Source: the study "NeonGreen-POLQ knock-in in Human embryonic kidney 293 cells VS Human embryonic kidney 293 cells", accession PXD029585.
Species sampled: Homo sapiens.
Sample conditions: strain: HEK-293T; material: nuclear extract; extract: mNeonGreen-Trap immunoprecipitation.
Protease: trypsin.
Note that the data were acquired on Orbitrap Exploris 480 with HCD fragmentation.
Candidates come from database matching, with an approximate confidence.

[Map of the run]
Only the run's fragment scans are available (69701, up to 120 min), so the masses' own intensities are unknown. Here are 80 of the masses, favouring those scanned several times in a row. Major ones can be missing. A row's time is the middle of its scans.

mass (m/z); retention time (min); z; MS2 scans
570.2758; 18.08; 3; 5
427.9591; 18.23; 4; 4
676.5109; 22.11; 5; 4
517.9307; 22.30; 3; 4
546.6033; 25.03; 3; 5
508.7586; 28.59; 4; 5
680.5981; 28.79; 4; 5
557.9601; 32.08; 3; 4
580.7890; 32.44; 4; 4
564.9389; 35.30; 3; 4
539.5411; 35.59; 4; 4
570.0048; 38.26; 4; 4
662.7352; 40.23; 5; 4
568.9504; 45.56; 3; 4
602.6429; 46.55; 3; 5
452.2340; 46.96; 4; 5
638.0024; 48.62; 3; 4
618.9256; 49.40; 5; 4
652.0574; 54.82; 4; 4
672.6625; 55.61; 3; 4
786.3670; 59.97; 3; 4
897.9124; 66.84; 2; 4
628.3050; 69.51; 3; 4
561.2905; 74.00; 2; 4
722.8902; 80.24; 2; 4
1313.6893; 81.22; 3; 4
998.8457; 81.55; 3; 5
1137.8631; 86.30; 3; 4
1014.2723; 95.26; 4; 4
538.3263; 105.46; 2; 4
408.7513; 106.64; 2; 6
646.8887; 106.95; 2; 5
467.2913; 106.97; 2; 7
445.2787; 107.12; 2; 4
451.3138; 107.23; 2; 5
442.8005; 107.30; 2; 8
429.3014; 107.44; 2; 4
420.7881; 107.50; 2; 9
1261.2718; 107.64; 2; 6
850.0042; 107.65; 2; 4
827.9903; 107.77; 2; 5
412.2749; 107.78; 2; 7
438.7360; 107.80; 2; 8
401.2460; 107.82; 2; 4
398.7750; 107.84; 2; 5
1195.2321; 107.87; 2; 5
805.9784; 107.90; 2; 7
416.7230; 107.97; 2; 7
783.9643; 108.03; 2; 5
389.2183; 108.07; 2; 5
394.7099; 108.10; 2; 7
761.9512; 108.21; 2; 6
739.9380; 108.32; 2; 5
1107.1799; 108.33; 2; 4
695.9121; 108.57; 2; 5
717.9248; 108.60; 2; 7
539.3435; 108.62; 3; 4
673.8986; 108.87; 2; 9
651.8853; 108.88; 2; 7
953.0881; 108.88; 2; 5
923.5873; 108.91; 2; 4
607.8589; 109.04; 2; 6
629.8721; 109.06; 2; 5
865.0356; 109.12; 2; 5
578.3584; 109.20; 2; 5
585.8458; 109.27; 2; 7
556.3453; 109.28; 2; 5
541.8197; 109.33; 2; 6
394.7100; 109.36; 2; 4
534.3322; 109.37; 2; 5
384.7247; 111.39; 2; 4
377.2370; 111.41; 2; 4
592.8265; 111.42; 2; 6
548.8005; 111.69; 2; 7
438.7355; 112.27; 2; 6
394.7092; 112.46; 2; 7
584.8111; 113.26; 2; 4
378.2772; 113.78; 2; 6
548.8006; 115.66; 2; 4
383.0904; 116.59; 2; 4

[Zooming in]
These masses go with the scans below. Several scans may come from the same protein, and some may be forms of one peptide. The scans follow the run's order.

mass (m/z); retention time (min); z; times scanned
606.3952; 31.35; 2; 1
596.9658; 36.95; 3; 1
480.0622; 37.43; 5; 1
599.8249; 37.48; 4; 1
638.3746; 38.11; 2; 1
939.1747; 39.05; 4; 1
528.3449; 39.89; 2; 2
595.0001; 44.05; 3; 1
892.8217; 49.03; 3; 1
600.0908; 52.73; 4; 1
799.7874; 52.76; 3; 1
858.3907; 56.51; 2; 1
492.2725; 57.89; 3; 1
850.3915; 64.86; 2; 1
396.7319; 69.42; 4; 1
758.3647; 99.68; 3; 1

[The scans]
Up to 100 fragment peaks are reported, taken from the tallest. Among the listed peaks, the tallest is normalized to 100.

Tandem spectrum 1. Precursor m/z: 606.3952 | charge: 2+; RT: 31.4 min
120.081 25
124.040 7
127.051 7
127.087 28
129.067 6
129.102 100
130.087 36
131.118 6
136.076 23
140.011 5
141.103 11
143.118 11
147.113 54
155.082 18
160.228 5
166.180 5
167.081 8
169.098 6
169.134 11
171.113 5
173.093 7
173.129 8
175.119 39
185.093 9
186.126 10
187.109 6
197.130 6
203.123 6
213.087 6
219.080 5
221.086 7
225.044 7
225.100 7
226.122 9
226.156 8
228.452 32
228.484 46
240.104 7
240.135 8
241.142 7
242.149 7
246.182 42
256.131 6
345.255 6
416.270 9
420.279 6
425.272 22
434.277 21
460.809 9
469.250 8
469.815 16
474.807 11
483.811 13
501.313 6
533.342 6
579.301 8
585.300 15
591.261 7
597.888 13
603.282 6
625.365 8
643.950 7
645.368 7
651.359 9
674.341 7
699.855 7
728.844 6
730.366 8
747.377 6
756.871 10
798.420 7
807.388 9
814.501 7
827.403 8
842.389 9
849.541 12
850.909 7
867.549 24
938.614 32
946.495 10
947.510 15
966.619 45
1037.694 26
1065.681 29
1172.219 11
Explained peaks: {"129.102": "y1-H2O+", "147.113": "y1+", "966.619": "b9+", "246.182": "y2+", "130.087": "y1-NH3+", "938.614": "a9+", "1065.681": "b10+", "1037.694": "a10+", "867.549": "b8+", "425.272": "b8-H2O++", "434.277": "b8++", "483.811": "b9++", "597.888": "parent-NH3++", "849.541": "b8-H2O+", "474.807": "b9-H2O++", "814.501": "y8+", "501.313": "y5-H2O+", "345.255": "y3+", "533.342": "b10++"}
Proposed peptide: RKLPVVSSVVK
P(correct): 90%

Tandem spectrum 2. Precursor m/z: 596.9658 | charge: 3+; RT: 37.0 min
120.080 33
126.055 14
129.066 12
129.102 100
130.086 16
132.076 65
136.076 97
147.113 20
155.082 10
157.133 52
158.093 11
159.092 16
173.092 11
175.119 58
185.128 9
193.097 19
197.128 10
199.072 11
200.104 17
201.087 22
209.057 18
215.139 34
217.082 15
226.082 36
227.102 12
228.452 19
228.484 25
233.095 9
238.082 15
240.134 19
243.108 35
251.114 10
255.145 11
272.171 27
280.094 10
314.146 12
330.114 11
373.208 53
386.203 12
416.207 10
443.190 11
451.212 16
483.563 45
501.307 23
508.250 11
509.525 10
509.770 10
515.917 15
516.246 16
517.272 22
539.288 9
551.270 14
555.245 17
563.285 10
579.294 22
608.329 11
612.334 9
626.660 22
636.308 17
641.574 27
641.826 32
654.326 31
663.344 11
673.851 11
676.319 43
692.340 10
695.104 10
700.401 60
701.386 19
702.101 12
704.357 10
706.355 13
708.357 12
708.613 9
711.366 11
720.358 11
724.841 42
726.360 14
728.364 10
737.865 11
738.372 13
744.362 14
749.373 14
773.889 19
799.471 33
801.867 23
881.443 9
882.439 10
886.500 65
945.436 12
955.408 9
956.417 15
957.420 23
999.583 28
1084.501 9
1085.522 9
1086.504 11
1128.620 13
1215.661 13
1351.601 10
Explained peaks: {"129.102": "y1-H2O+", "886.500": "y8+", "700.401": "y6+", "373.208": "y3+", "226.082": "b2-NH3+", "243.108": "b2+", "799.471": "y7+", "999.583": "y9+", "501.307": "y4+", "147.113": "y1+", "773.889": "y14++", "130.086": "y1-NH3+", "738.372": "y13++", "1215.661": "y11+", "1128.620": "y10+", "314.146": "b3+", "386.203": "internal-SVAQ", "443.190": "b4+", "608.329": "y11++", "673.851": "y12++", "612.334": "y5-NH3+"}
Proposed peptide: NQAEMSELSVAQKPEK
P(correct): 99%

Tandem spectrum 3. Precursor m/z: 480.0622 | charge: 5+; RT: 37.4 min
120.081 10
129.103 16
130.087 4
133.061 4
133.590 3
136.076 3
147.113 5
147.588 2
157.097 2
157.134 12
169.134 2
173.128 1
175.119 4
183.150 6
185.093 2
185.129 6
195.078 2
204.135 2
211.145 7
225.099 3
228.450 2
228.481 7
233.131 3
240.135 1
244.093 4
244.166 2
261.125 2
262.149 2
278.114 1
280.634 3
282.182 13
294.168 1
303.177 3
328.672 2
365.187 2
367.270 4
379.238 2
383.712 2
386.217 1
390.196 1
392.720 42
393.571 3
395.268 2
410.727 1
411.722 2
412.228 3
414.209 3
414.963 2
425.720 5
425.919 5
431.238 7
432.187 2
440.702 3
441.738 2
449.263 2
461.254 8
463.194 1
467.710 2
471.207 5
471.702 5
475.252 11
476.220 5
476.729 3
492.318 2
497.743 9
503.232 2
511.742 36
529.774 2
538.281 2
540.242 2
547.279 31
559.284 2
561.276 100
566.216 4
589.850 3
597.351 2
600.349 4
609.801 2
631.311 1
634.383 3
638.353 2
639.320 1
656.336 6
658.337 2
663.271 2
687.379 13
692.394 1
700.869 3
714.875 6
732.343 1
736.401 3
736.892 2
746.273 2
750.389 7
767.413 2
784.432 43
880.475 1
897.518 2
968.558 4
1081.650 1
Explained peaks: {"561.276": "b10++", "784.432": "y7+", "392.720": "y7++", "511.742": "b9++", "129.103": "y1-H2O+", "282.182": "internal-PLA", "687.379": "y6+", "157.134": "internal-LA-CO", "750.389": "b14++", "211.145": "internal-PL", "185.129": "internal-LA", "714.875": "b13++", "183.150": "internal-PL-CO", "425.919": "y12+++", "147.113": "y1+", "476.220": "b8++", "968.558": "y9+", "130.087": "y1-NH3+", "600.349": "y5+", "589.850": "y11++", "440.702": "b7++", "393.571": "y11+++", "412.228": "internal-PSAR", "767.413": "y7-NH3+", "897.518": "y8+", "467.710": "b8-NH3++", "395.268": "internal-PLAI", "658.337": "b12++", "449.263": "y8++", "609.801": "b11++", "503.232": "b9-NH3++", "538.281": "b15+++", "492.318": "internal-PPLAI", "432.187": "b7-NH3++", "262.149": "y7+++", "185.093": "internal-PS", "383.712": "y7-H2O++", "157.097": "internal-PS-CO", "294.168": "internal-RH", "880.475": "y8-NH3+", "1081.650": "y10+"}
Proposed peptide: GDERRHEAAVPPLAIPSARPEK
P(correct): 99%

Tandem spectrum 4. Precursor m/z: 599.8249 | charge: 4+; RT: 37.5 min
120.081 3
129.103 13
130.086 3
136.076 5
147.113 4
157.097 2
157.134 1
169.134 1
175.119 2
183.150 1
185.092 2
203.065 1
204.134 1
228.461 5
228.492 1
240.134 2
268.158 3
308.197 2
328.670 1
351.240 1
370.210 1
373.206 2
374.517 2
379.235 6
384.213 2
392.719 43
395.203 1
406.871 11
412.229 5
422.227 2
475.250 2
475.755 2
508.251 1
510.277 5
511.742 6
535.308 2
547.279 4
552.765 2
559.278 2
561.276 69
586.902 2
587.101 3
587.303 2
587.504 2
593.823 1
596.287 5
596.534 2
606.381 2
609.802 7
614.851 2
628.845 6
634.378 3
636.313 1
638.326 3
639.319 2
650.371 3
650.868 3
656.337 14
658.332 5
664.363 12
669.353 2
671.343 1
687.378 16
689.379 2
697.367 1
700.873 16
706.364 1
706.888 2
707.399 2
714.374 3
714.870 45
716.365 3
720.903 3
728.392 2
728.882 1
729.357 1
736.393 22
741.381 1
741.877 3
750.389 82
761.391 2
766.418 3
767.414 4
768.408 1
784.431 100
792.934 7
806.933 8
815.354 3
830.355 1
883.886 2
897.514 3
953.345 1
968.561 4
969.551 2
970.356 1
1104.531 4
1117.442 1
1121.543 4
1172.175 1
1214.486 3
Same neutral mass as scan 3, in a different charge state and at about the same time. Recurring here: that scan's b13++, b14++, y1+, y6+, y7+, y7++, y8+ and y9+.
Explained peaks: {"784.431": "y7+", "750.389": "b14++", "561.276": "b10++", "714.870": "b13++", "392.719": "y7++", "687.378": "y6+", "129.103": "y1-H2O+", "406.871": "b11+++", "806.933": "b15++", "609.802": "b11++", "511.742": "b9++", "379.235": "internal-PPLA", "412.229": "internal-PSAR", "596.287": "b5-H2O+", "658.332": "b12++", "968.561": "y9+", "1121.543": "b10+", "147.113": "y1+", "638.326": "internal-PSARPE", "897.514": "y8+", "130.086": "y1-NH3+", "766.418": "y7-H2O+", "741.877": "b14-NH3++", "374.517": "b10+++", "308.197": "internal-PPL", "157.097": "internal-PS-CO", "185.092": "internal-PS", "552.765": "b10-NH3++", "373.206": "y3+", "741.381": "b14-H2O++", "706.364": "b13-NH3++"}
Proposed peptide: GDERRHEAAVPPLAIPSARPEK
P(correct): 90%

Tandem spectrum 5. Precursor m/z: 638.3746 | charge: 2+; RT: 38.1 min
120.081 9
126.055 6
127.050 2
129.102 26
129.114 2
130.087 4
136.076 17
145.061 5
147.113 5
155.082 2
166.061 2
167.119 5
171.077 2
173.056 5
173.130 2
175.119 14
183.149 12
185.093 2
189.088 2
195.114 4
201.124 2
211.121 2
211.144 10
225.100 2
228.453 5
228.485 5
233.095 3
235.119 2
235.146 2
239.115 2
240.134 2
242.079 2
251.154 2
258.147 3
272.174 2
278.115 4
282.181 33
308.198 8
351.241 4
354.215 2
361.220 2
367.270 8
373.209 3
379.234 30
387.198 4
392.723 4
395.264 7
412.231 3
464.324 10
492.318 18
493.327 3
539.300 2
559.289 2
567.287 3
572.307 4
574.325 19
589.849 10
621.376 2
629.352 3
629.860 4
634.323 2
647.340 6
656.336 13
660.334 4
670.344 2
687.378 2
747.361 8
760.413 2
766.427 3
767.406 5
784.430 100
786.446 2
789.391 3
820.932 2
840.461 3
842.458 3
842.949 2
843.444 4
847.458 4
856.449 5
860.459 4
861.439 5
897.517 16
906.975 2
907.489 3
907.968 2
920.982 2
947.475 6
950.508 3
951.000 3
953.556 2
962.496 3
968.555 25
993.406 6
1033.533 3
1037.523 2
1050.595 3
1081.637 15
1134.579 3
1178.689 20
Against scan 4, the neutral mass is about 1120.54 Da lighter. The peaks in common include scan 4's y1+, y3+, y6+, y7+, y7++, y8+ and y9+.
Explained peaks: {"784.430": "y7+", "282.181": "internal-PLA", "379.234": "b4+", "129.102": "y1-H2O+", "968.555": "y9+", "1178.689": "y11+", "492.318": "b5+", "897.517": "y8+", "1081.637": "y10+", "183.149": "internal-PL-CO", "211.144": "internal-PL", "464.324": "a5+", "589.849": "y11++", "308.198": "b3+", "395.264": "internal-PLAI", "147.113": "y1+", "167.119": "a2+", "767.406": "y7-NH3+", "629.860": "parent-NH3++", "351.241": "a4+", "130.087": "y1-NH3+", "195.114": "b2+", "392.723": "y7++", "766.427": "y7-H2O+", "258.147": "y2-H2O+", "412.231": "internal-PSAR", "373.209": "y3+", "687.378": "y6+", "129.114": "imm. R", "361.220": "b4-H2O+", "185.093": "internal-PS"}
Proposed peptide: PPLAIPSARPEK
P(correct): 99%

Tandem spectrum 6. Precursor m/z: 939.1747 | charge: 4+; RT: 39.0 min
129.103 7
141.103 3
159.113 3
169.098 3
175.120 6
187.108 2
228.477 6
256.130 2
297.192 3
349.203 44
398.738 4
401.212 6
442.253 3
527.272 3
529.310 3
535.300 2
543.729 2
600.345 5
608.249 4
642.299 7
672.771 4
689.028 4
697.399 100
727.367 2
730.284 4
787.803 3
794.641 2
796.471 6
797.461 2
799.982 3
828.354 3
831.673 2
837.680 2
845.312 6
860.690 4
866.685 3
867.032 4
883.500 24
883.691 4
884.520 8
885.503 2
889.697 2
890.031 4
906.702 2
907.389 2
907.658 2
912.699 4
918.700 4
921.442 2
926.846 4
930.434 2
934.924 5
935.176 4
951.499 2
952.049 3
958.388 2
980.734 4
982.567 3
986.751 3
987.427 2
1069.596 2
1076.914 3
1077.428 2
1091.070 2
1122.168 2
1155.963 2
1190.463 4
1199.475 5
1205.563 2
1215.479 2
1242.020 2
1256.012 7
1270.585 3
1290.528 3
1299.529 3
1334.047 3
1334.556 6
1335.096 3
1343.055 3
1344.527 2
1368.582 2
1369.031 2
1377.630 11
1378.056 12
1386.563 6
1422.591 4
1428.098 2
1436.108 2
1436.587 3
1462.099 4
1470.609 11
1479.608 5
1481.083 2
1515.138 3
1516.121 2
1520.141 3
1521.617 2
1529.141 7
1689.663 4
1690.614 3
Explained peaks: {"697.399": "y6+", "349.203": "y6++", "883.500": "y8+", "1378.056": "b25-NH3++", "1470.609": "b27-H2O++", "1529.141": "b28++", "642.299": "b5+", "1256.012": "b22++", "796.471": "y7+", "401.212": "y3+", "1334.556": "b24-H2O++ iso1", "1386.563": "b25++", "175.120": "y1+", "845.312": "b14++", "1199.475": "b21++", "600.345": "y5+", "1479.608": "b27++", "934.924": "parent-NH3++++", "608.249": "b10++", "935.176": "parent-NH3++++ iso1", "1190.463": "b21-H2O++", "672.771": "b11++", "926.846": "b15++", "730.284": "b12++", "398.738": "y7++", "689.028": "y20+++", "1520.141": "b28-H2O++", "159.113": "internal-SV-CO", "1299.529": "b23++", "527.272": "b4+", "982.567": "y9+", "1343.055": "b24++", "529.310": "y4+", "1334.047": "b24-H2O++", "787.803": "b13++", "297.192": "internal-PAK", "141.103": "internal-PA-CO", "866.685": "b23+++", "1290.528": "b23-H2O++", "986.751": "b27+++", "169.098": "internal-PA", "828.354": "b7+", "442.253": "y8++", "799.982": "b21+++", "1076.914": "b18++", "1069.596": "y10+", "837.680": "b22+++", "1205.563": "y23++", "1436.108": "b26++", "1215.479": "b10+", "543.729": "b9++", "1344.527": "b11+", "187.108": "internal-SV", "951.499": "y19++", "1155.963": "b20++", "727.367": "y21+++", "535.300": "y10++", "1122.168": "y31+++"}
Proposed peptide: KFNHDGEEEEEDDDYGSRTGSISSSVSVPAKPER
P(correct): 99%

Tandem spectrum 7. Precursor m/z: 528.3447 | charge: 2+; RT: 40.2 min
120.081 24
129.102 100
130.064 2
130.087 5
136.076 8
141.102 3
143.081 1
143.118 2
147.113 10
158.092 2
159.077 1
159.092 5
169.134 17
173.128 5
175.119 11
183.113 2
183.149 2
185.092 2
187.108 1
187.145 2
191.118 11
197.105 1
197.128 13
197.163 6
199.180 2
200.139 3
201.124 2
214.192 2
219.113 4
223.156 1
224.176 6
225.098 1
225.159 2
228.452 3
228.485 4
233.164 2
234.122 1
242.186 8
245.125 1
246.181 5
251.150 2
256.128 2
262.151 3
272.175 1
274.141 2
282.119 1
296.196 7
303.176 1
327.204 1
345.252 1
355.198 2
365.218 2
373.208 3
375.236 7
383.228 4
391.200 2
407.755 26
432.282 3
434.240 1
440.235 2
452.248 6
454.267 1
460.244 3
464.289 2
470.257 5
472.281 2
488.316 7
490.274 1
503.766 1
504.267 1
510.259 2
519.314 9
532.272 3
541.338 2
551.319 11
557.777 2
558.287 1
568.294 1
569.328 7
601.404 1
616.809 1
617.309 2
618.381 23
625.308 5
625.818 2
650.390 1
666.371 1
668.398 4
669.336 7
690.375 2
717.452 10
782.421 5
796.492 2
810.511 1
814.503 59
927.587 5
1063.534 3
Compared with scan 1, the neutral mass is about 156.10 Da lighter. Shared peaks include that scan's y1+, y2+, y3+ and y8+. Moved by the same mass: scan 1's b9+ to 810.511 (b8+ here).
Explained peaks: {"129.102": "y1-H2O+", "814.503": "y8+", "407.755": "y8++", "618.381": "y6+", "717.452": "y7+", "147.113": "y1+", "519.314": "y5+", "242.186": "b2+", "569.328": "internal-PVVSSV", "296.196": "internal-PVV", "224.176": "b2-H2O+", "130.087": "y1-NH3+", "927.587": "y9+", "246.181": "y2+", "383.228": "internal-PVVS", "373.208": "internal-VVSS", "432.282": "y4+", "796.492": "y8-H2O+", "256.128": "internal-VSS-H2O", "225.159": "b2-NH3+", "274.141": "internal-VSS", "214.192": "a2+", "810.511": "b8+", "345.252": "y3+"}
Proposed peptide: KLPVVSSVVK
P(correct): 99%

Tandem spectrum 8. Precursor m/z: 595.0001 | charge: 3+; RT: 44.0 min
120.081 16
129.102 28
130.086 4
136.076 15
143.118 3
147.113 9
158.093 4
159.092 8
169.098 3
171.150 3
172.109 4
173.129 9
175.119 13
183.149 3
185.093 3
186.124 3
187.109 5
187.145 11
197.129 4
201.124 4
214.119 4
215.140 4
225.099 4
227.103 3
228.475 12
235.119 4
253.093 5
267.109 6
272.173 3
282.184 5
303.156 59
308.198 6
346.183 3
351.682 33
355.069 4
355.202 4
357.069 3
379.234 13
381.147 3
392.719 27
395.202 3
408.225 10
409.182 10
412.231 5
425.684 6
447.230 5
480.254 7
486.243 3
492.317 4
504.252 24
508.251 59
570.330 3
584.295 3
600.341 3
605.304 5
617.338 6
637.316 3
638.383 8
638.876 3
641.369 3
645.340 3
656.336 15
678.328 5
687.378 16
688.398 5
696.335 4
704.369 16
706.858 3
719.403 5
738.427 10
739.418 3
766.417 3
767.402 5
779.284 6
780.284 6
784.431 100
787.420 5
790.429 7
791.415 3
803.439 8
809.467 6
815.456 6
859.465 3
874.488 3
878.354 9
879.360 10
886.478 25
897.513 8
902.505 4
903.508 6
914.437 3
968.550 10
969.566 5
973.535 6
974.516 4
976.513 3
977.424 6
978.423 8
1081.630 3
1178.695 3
Against scan 5, the neutral mass is about 507.24 Da heavier. Recurring here: that scan's y1+, y6+, y7+, y7++, y8+, y9+, y10+ and y11+. Moved by the same mass: scan 5's b4+ to 886.478 (b9+ here).
Explained peaks: {"784.431": "y7+", "508.251": "b5+", "303.156": "b6++", "351.682": "b7++", "129.102": "y1-H2O+", "392.719": "y7++", "886.478": "b9+", "687.378": "y6+", "379.234": "internal-PPLA", "409.182": "b4+", "968.550": "y9+", "408.225": "b8++", "147.113": "y1+", "897.513": "y8+", "480.254": "a5+", "267.109": "b2+", "308.198": "internal-PPL", "412.231": "internal-PSAR", "605.304": "b6+", "187.109": "y3++", "767.402": "y7-NH3+", "282.184": "internal-PLA", "492.317": "internal-PPLAI", "130.086": "y1-NH3+", "355.202": "y3-H2O+", "197.129": "internal-VP", "1081.630": "y10+", "766.417": "y7-H2O+", "600.341": "y5+", "185.093": "internal-PS", "1178.695": "y11+", "227.103": "internal-PE"}
Proposed peptide: HEAAVPPLAIPSARPEK
P(correct): 99%
Another precursor seems to contribute: KDSEDM[Oxidation]GVVVSLGTGNR [z=3] - y1+ 175.119, y3+ 346.183, y4+ 447.230, y5+ 504.252, y6+ 617.338, y7+ 704.369, b7+ 779.284, y8+ 803.439, b8+ 878.354, y9+ 902.505, b9+ 977.424

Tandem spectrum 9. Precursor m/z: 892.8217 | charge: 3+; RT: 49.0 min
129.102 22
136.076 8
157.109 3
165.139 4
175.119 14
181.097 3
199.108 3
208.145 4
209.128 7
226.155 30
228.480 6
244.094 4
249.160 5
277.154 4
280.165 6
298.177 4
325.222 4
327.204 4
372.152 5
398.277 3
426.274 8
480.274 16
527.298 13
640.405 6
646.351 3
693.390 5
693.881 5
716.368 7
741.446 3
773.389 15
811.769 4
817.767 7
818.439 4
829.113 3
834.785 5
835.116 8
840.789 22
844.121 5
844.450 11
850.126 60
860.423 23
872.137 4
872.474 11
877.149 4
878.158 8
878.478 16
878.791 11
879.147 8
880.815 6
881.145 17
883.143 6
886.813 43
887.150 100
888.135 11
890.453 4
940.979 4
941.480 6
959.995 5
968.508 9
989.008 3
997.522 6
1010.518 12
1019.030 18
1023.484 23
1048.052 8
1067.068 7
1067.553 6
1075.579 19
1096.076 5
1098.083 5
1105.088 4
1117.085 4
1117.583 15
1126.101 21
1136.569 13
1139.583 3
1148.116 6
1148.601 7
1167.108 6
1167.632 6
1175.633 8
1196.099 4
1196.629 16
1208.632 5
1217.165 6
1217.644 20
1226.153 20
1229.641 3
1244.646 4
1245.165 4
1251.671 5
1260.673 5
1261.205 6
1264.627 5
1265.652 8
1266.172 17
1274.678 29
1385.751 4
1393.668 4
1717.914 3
Explained peaks: {"887.150": "parent-NH3+++", "850.126": "y23+++", "886.813": "parent-H2O+++", "226.155": "b2+", "1274.678": "y23++", "1126.101": "y20++", "1226.153": "y22++", "1217.644": "y22-NH3++", "1075.579": "b19++", "1019.030": "y18++", "1266.172": "y23-NH3++", "480.274": "y8++", "1117.583": "b11-H2O+", "175.119": "y1+", "527.298": "y5+", "1010.518": "y18-NH3++", "968.508": "y17++", "136.076": "imm. Y", "1175.633": "y21++", "426.274": "b4+", "1067.068": "b19-NH3++", "817.767": "y22+++", "209.128": "b2-NH3+", "1167.108": "y21-NH3++", "1217.165": "y22-H2O++", "997.522": "b18++", "640.405": "b6+", "280.165": "internal-PTV-H2O", "249.160": "internal-IY-CO", "959.995": "y17-NH3++", "693.390": "y12++", "1251.671": "b23++", "208.145": "b2-H2O+", "1385.751": "y12+", "298.177": "internal-PTV", "327.204": "b3+", "277.154": "internal-IY", "1117.085": "y20-H2O++", "157.109": "y1-H2O+", "199.108": "internal-PT", "989.008": "b18-NH3++", "1717.914": "b16+", "181.097": "internal-PT-H2O", "646.351": "b12++", "741.446": "b7+", "398.277": "a4+"}
Proposed peptide: KPTVTLTYGSSRPSIEIYRPPASR
P(correct): 90%

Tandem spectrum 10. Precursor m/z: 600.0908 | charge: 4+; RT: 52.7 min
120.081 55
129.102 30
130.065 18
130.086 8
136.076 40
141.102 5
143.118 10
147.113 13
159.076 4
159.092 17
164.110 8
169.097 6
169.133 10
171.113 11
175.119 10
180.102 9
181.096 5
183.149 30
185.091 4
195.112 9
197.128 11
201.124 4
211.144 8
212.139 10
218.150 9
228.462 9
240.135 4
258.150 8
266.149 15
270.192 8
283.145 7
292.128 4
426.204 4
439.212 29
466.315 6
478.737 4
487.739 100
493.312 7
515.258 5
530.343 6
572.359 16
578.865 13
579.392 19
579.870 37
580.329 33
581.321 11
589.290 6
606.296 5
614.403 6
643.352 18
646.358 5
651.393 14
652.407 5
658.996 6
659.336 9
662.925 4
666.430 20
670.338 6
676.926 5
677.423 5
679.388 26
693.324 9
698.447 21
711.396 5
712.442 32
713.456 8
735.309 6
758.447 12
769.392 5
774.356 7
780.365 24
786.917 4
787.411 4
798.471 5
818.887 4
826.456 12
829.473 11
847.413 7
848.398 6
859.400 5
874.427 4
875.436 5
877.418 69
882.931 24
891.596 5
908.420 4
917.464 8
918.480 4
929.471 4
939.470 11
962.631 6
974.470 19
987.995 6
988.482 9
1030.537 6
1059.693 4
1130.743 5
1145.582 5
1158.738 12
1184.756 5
Explained peaks: {"487.739": "y9++", "877.418": "y8+", "579.870": "b11++", "712.442": "b14++", "439.212": "y8++", "780.365": "y7+", "666.430": "b6+", "974.470": "y9+", "579.392": "b5+", "266.149": "internal-APP", "1158.738": "b11+", "175.119": "y1+", "270.192": "b2+", "493.312": "internal-PKPVA", "466.315": "b4+", "1130.743": "a11+", "677.423": "b13++ iso1", "859.400": "y8-H2O+", "676.926": "b13++", "606.296": "y5+", "478.737": "y9-H2O++"}
Proposed peptide: RIPVLSPKPVAPPAPPSSSQLCR
P(correct): 99%

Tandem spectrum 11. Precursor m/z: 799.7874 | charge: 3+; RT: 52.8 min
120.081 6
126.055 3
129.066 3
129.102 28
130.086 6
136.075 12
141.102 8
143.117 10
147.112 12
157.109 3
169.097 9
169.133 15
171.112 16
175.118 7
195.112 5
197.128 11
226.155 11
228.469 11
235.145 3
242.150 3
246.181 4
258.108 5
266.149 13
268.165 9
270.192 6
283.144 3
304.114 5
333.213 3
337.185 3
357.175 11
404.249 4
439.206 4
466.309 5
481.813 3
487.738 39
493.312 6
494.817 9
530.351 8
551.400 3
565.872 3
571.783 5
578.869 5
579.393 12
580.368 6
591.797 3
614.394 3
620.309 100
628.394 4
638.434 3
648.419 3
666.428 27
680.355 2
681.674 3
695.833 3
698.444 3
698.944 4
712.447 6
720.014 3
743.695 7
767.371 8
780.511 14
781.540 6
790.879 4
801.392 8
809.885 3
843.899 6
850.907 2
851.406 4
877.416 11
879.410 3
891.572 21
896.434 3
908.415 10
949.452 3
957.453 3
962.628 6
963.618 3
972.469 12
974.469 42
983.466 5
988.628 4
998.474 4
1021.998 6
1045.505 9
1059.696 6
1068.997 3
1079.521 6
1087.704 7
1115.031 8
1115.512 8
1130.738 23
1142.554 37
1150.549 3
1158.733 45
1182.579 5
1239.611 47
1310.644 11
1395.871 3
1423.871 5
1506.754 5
Same neutral mass as scan 10, in a different charge state and at about the same time. The peaks in common include scan 10's b6+, b11+, b14++, y1+, y8+, y8++, y9+ and y9++.
Explained peaks: {"620.309": "y12++", "1239.611": "y12+", "1158.733": "b11+", "974.469": "y9+", "487.738": "y9++", "1142.554": "y11+", "666.428": "b6+", "1130.738": "a11+", "891.572": "b8+", "169.133": "internal-PV-CO", "266.149": "internal-APP", "579.393": "b5+", "877.416": "y8+", "1310.644": "y13+", "226.155": "internal-PK", "197.128": "internal-PV", "1045.505": "y10+", "268.165": "internal-PVA", "494.817": "b9++", "169.097": "internal-AP", "141.102": "internal-AP-CO", "1087.704": "b10+", "175.118": "y1+", "1059.696": "a10+", "712.447": "b14++", "493.312": "internal-PKPVA", "270.192": "b2+", "466.309": "b4+", "1506.754": "y15+", "195.112": "internal-PP", "571.783": "y11++", "1423.871": "b14+", "439.206": "y8++", "988.628": "b9+", "628.394": "b12++", "337.185": "internal-APPA", "638.434": "a6+", "551.400": "a5+", "1395.871": "a14+", "157.109": "y1-H2O+", "648.419": "b6-H2O+"}
Proposed peptide: RIPVLSPKPVAPPAPPSSSQLCR
P(correct): 99%
Another precursor seems to contribute: VAADVKEYERENVDTFEASVK [z=3] - y1+ 147.112, b2+ 171.112, b3+ 242.150, y2+ 246.181, y3+ 333.213, b4+ 357.175, y4+ 404.249, y6+ 680.355, y8+ 896.434

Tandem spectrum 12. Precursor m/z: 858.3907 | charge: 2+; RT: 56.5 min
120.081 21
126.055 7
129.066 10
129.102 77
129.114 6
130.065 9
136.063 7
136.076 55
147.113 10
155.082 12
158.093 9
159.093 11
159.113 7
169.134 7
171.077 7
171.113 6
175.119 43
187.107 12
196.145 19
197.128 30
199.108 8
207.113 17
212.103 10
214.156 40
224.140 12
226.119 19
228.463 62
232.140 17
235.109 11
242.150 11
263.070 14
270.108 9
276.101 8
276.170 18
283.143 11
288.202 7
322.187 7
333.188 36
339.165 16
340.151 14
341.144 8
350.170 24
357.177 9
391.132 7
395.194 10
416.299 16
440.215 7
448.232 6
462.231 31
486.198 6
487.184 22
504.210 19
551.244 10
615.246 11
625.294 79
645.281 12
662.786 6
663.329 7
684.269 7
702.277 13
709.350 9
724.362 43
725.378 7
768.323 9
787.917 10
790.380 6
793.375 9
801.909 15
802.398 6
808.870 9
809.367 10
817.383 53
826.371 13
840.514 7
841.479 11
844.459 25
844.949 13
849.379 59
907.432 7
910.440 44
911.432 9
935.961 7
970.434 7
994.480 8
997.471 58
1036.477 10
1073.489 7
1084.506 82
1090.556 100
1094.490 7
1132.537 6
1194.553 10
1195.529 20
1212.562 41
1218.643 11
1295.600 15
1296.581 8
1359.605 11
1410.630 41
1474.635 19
Explained peaks: {"1084.506": "y9+", "625.294": "y5+", "849.379": "parent-H2O++", "997.471": "y8+", "136.076": "imm. Y", "910.440": "y7+", "724.362": "y6+", "175.119": "y1+", "1410.630": "y12-CH4SO+", "1212.562": "y10+", "214.156": "a2+", "333.188": "y3+", "462.231": "y4+", "487.184": "b4-NH3+", "1195.529": "y10-NH3+", "504.210": "b4+", "1474.635": "y12+", "232.140": "y2+", "339.165": "b3-H2O+", "1295.600": "y11-CH4SO+", "340.151": "b3-NH3+", "263.070": "internal-DM[Oxidation]", "702.277": "b6-NH3+", "224.140": "b2-H2O+", "615.246": "b5-NH3+", "159.093": "imm. W", "242.150": "b2+", "1359.605": "y11+", "1194.553": "y10-H2O+", "357.177": "b3+", "158.093": "y1-NH3+", "276.101": "internal-M[Oxidation]Q", "391.132": "internal-DM[Oxidation]Q", "440.215": "b4-CH4SO+", "129.114": "imm. R", "486.198": "b4-H2O+"}
Proposed peptide: QLDM[Oxidation]QSSWVYETGR
P(correct): 99%

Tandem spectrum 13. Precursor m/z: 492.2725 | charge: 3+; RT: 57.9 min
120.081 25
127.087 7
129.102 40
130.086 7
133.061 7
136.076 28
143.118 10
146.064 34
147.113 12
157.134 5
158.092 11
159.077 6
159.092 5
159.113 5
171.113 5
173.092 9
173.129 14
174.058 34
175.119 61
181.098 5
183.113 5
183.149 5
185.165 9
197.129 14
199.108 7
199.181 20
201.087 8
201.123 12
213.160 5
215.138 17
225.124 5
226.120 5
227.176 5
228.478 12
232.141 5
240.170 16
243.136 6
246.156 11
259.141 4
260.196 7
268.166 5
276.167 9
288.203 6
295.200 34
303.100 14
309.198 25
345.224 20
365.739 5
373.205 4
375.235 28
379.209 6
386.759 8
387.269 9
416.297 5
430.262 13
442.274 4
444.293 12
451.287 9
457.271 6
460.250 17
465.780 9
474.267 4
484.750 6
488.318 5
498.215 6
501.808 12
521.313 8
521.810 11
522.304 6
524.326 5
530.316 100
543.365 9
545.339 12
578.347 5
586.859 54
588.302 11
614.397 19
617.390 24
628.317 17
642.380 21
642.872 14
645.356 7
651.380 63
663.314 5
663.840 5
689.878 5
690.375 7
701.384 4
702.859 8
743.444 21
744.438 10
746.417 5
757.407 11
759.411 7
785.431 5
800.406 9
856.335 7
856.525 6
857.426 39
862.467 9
Explained peaks: {"530.316": "y9++", "651.380": "y11++", "175.119": "y1+", "586.859": "y10++", "174.058": "b1+", "146.064": "a1+", "642.380": "y11-H2O++", "642.872": "y11-NH3++", "303.100": "b2+", "501.808": "y8++", "158.092": "y1-NH3+", "451.287": "y7++", "521.313": "y9-H2O++", "386.759": "y6++", "288.203": "y2+", "416.297": "y3+", "578.347": "y10-NH3++", "442.274": "y7-H2O++"}
Proposed peptide: [Acetyl]-MEIGTEISRKIR
P(correct): 99%

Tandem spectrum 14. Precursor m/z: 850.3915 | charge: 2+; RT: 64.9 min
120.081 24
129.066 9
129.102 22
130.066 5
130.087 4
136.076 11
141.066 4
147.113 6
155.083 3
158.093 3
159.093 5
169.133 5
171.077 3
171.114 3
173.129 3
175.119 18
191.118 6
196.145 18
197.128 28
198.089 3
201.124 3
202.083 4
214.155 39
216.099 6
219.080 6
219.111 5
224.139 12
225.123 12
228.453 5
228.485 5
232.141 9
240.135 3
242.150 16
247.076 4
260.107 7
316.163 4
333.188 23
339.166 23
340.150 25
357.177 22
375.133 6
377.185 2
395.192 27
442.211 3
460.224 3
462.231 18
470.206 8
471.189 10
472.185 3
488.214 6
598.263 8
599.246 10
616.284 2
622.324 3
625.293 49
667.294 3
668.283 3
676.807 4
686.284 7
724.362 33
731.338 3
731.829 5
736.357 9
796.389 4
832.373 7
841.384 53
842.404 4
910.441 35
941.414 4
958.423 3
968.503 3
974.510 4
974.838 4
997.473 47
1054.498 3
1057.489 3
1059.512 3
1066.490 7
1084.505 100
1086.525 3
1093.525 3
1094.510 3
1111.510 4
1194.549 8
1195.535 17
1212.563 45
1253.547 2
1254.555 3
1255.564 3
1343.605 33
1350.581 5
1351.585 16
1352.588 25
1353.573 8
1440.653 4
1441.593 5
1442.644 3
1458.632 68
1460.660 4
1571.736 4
Compared with scan 12, this peptide measures about 16.00 Da lighter. Shared peaks include scan 12's y3+, y4+, y5+, y6+, y7+, y8+, y9+ and y10+. Shifted by that mass: scan 12's b4+ to 488.214, y11+ to 1343.605, y12+ to 1458.632.
Explained peaks: {"1084.505": "y9+", "1458.632": "y12+", "841.384": "parent-H2O++", "625.293": "y5+", "997.473": "y8+", "1212.563": "y10+", "214.155": "a2+", "910.441": "y7+", "1343.605": "y11+", "724.362": "y6+", "340.150": "b3-NH3+", "333.188": "y3+", "339.166": "b3-H2O+", "357.177": "b3+", "462.231": "y4+", "175.119": "y1+", "1195.535": "y10-NH3+", "242.150": "b2+", "224.139": "b2-H2O+", "225.123": "b2-NH3+", "136.076": "imm. Y", "599.246": "b5-NH3+", "471.189": "b4-NH3+", "232.141": "y2+", "470.206": "b4-H2O+", "598.263": "b5-H2O+", "1194.549": "y10-H2O+", "260.107": "internal-MQ", "1066.490": "y9-H2O+", "686.284": "b6-NH3+", "219.080": "internal-DM-CO", "216.099": "internal-QS", "375.133": "internal-DMQ", "488.214": "b4+", "1441.593": "y12-NH3+", "159.093": "imm. W", "247.076": "internal-DM", "316.163": "y3-NH3+", "158.093": "y1-NH3+", "198.089": "internal-QS-H2O", "460.224": "a4+"}
Proposed peptide: QLDMQSSWVYETGR
P(correct): 99%

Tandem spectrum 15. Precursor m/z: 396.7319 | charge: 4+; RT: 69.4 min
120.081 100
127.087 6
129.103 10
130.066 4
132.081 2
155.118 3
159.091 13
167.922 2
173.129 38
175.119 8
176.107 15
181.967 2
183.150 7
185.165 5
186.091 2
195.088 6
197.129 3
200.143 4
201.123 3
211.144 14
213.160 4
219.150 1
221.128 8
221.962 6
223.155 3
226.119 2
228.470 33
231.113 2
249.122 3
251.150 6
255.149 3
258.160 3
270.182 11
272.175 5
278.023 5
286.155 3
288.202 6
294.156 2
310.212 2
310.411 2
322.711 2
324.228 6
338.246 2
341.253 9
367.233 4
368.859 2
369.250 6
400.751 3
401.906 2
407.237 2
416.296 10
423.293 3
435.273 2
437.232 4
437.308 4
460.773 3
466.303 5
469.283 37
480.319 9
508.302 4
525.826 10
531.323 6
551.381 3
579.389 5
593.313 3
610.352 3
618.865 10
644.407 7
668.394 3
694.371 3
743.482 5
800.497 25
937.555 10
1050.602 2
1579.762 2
Explained peaks: {"120.081": "imm. F", "173.129": "internal-TV-CO", "469.283": "y8++", "800.497": "y7+", "159.091": "imm. W", "270.182": "internal-GVL", "937.555": "y8+", "618.865": "y10++", "525.826": "y9++", "416.296": "y3+", "221.128": "a2+", "175.119": "y1+", "644.407": "y5+", "531.323": "y4+", "195.088": "internal-HG", "288.202": "y2+", "251.150": "internal-LH", "185.165": "internal-VL-CO", "743.482": "y6+", "213.160": "internal-VL", "200.143": "y3-NH3++", "437.232": "internal-WLH", "201.123": "internal-TV", "400.751": "y7++", "249.122": "b2+", "610.352": "y10-NH3++", "286.155": "internal-VW", "460.773": "y8-NH3++", "668.394": "y11++", "223.155": "internal-LH-CO", "258.160": "internal-VW-CO", "294.156": "internal-HGV", "407.237": "internal-LHGV", "231.113": "b2-H2O+", "322.711": "y5++"}
Proposed peptide: FTVWLHGVLDKLR
P(correct): 99%

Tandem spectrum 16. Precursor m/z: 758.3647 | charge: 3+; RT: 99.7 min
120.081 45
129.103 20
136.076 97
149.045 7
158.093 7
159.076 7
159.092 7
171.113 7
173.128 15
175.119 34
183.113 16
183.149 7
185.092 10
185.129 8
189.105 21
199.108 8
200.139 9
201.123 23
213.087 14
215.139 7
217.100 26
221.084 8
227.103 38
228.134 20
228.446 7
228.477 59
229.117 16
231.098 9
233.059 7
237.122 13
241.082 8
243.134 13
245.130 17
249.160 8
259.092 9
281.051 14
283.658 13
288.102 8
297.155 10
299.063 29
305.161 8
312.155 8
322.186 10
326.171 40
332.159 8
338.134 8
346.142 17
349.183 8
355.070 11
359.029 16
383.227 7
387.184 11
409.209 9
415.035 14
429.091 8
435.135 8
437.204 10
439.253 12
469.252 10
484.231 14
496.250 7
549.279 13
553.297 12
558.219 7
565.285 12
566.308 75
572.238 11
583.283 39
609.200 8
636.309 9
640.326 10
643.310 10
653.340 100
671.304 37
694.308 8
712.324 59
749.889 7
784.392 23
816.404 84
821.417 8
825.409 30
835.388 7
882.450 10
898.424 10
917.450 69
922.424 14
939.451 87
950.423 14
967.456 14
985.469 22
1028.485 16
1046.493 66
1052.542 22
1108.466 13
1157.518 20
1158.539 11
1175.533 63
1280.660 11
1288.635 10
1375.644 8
Explained peaks: {"653.340": "y5+", "136.076": "imm. Y", "816.404": "y6+", "566.308": "y4+", "917.450": "y7+", "1046.493": "y8+", "1175.533": "y9+", "120.081": "imm. F", "326.171": "internal-PEV", "227.103": "internal-EP", "671.304": "b6+", "175.119": "y1+", "217.100": "b2+", "201.123": "internal-SL", "784.392": "b7+", "985.469": "b9+", "189.105": "a2+", "228.134": "internal-LN", "1157.518": "y9-H2O+", "346.142": "b3+", "245.130": "internal-PF", "183.113": "internal-SL-H2O", "229.117": "internal-EV", "1028.485": "y8-H2O+", "173.128": "internal-SL-CO", "213.087": "internal-ET-H2O", "967.456": "b9-H2O+", "549.279": "y4-NH3+", "283.658": "y4++", "243.134": "internal-LE", "439.253": "internal-PEVL", "553.297": "internal-PEVLN", "572.238": "b5+", "643.310": "a6+", "185.092": "internal-SP", "469.252": "y3+", "322.186": "y2+", "640.326": "internal-PEVLNS", "898.424": "b8+", "259.092": "internal-EE", "636.309": "y5-NH3+", "231.098": "internal-ET", "200.139": "internal-LN-CO", "241.082": "internal-EE-H2O", "1375.644": "y11+", "199.108": "internal-EP-CO", "332.159": "internal-SPF", "305.161": "y2-NH3+", "158.093": "y1-NH3+", "233.059": "internal-CE", "215.139": "internal-LE-CO"}
Proposed peptide: LCEPEVLNSLEETYSPFFR
P(correct): 99%

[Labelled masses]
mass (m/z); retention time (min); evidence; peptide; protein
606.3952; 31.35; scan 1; RKLPVVSSVVK; ZC3H14
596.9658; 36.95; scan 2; NQAEMSELSVAQKPEK; a variant or close relative of ZC3H14
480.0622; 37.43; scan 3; GDERRHEAAVPPLAIPSARPEK; ZC3H14
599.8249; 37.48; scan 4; GDERRHEAAVPPLAIPSARPEK; ZC3H14
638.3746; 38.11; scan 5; PPLAIPSARPEK; ZC3H14
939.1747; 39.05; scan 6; KFNHDGEEEEEDDDYGSRTGSISSSVSVPAKPER; ZC3H14
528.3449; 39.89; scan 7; KLPVVSSVVK; ZC3H14
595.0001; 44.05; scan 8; HEAAVPPLAIPSARPEK; ZC3H14
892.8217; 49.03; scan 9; KPTVTLTYGSSRPSIEIYRPPASR; ZC3H14
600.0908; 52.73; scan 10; RIPVLSPKPVAPPAPPSSSQLCR; a variant or close relative of ZC3H14
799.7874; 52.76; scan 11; RIPVLSPKPVAPPAPPSSSQLCR; a variant or close relative of ZC3H14
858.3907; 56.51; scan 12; QLDM[Oxidation]QSSWVYETGR; ZC3H14
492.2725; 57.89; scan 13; [Acetyl]-MEIGTEISRKIR; ZC3H14
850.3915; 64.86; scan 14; QLDMQSSWVYETGR; ZC3H14
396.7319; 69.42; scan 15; FTVWLHGVLDKLR; ZC3H14
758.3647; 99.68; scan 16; LCEPEVLNSLEETYSPFFR; ZC3H14

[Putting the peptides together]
- Scans 1, 2, 3, 4, 5, 6, 7, 8, 9, 10, 11, 12, 13, 14, 15 and 16: 13 peptides of Zinc finger CCCH domain-containing protein 14 (ZC3H14, Q6PJT7) or of its close relatives.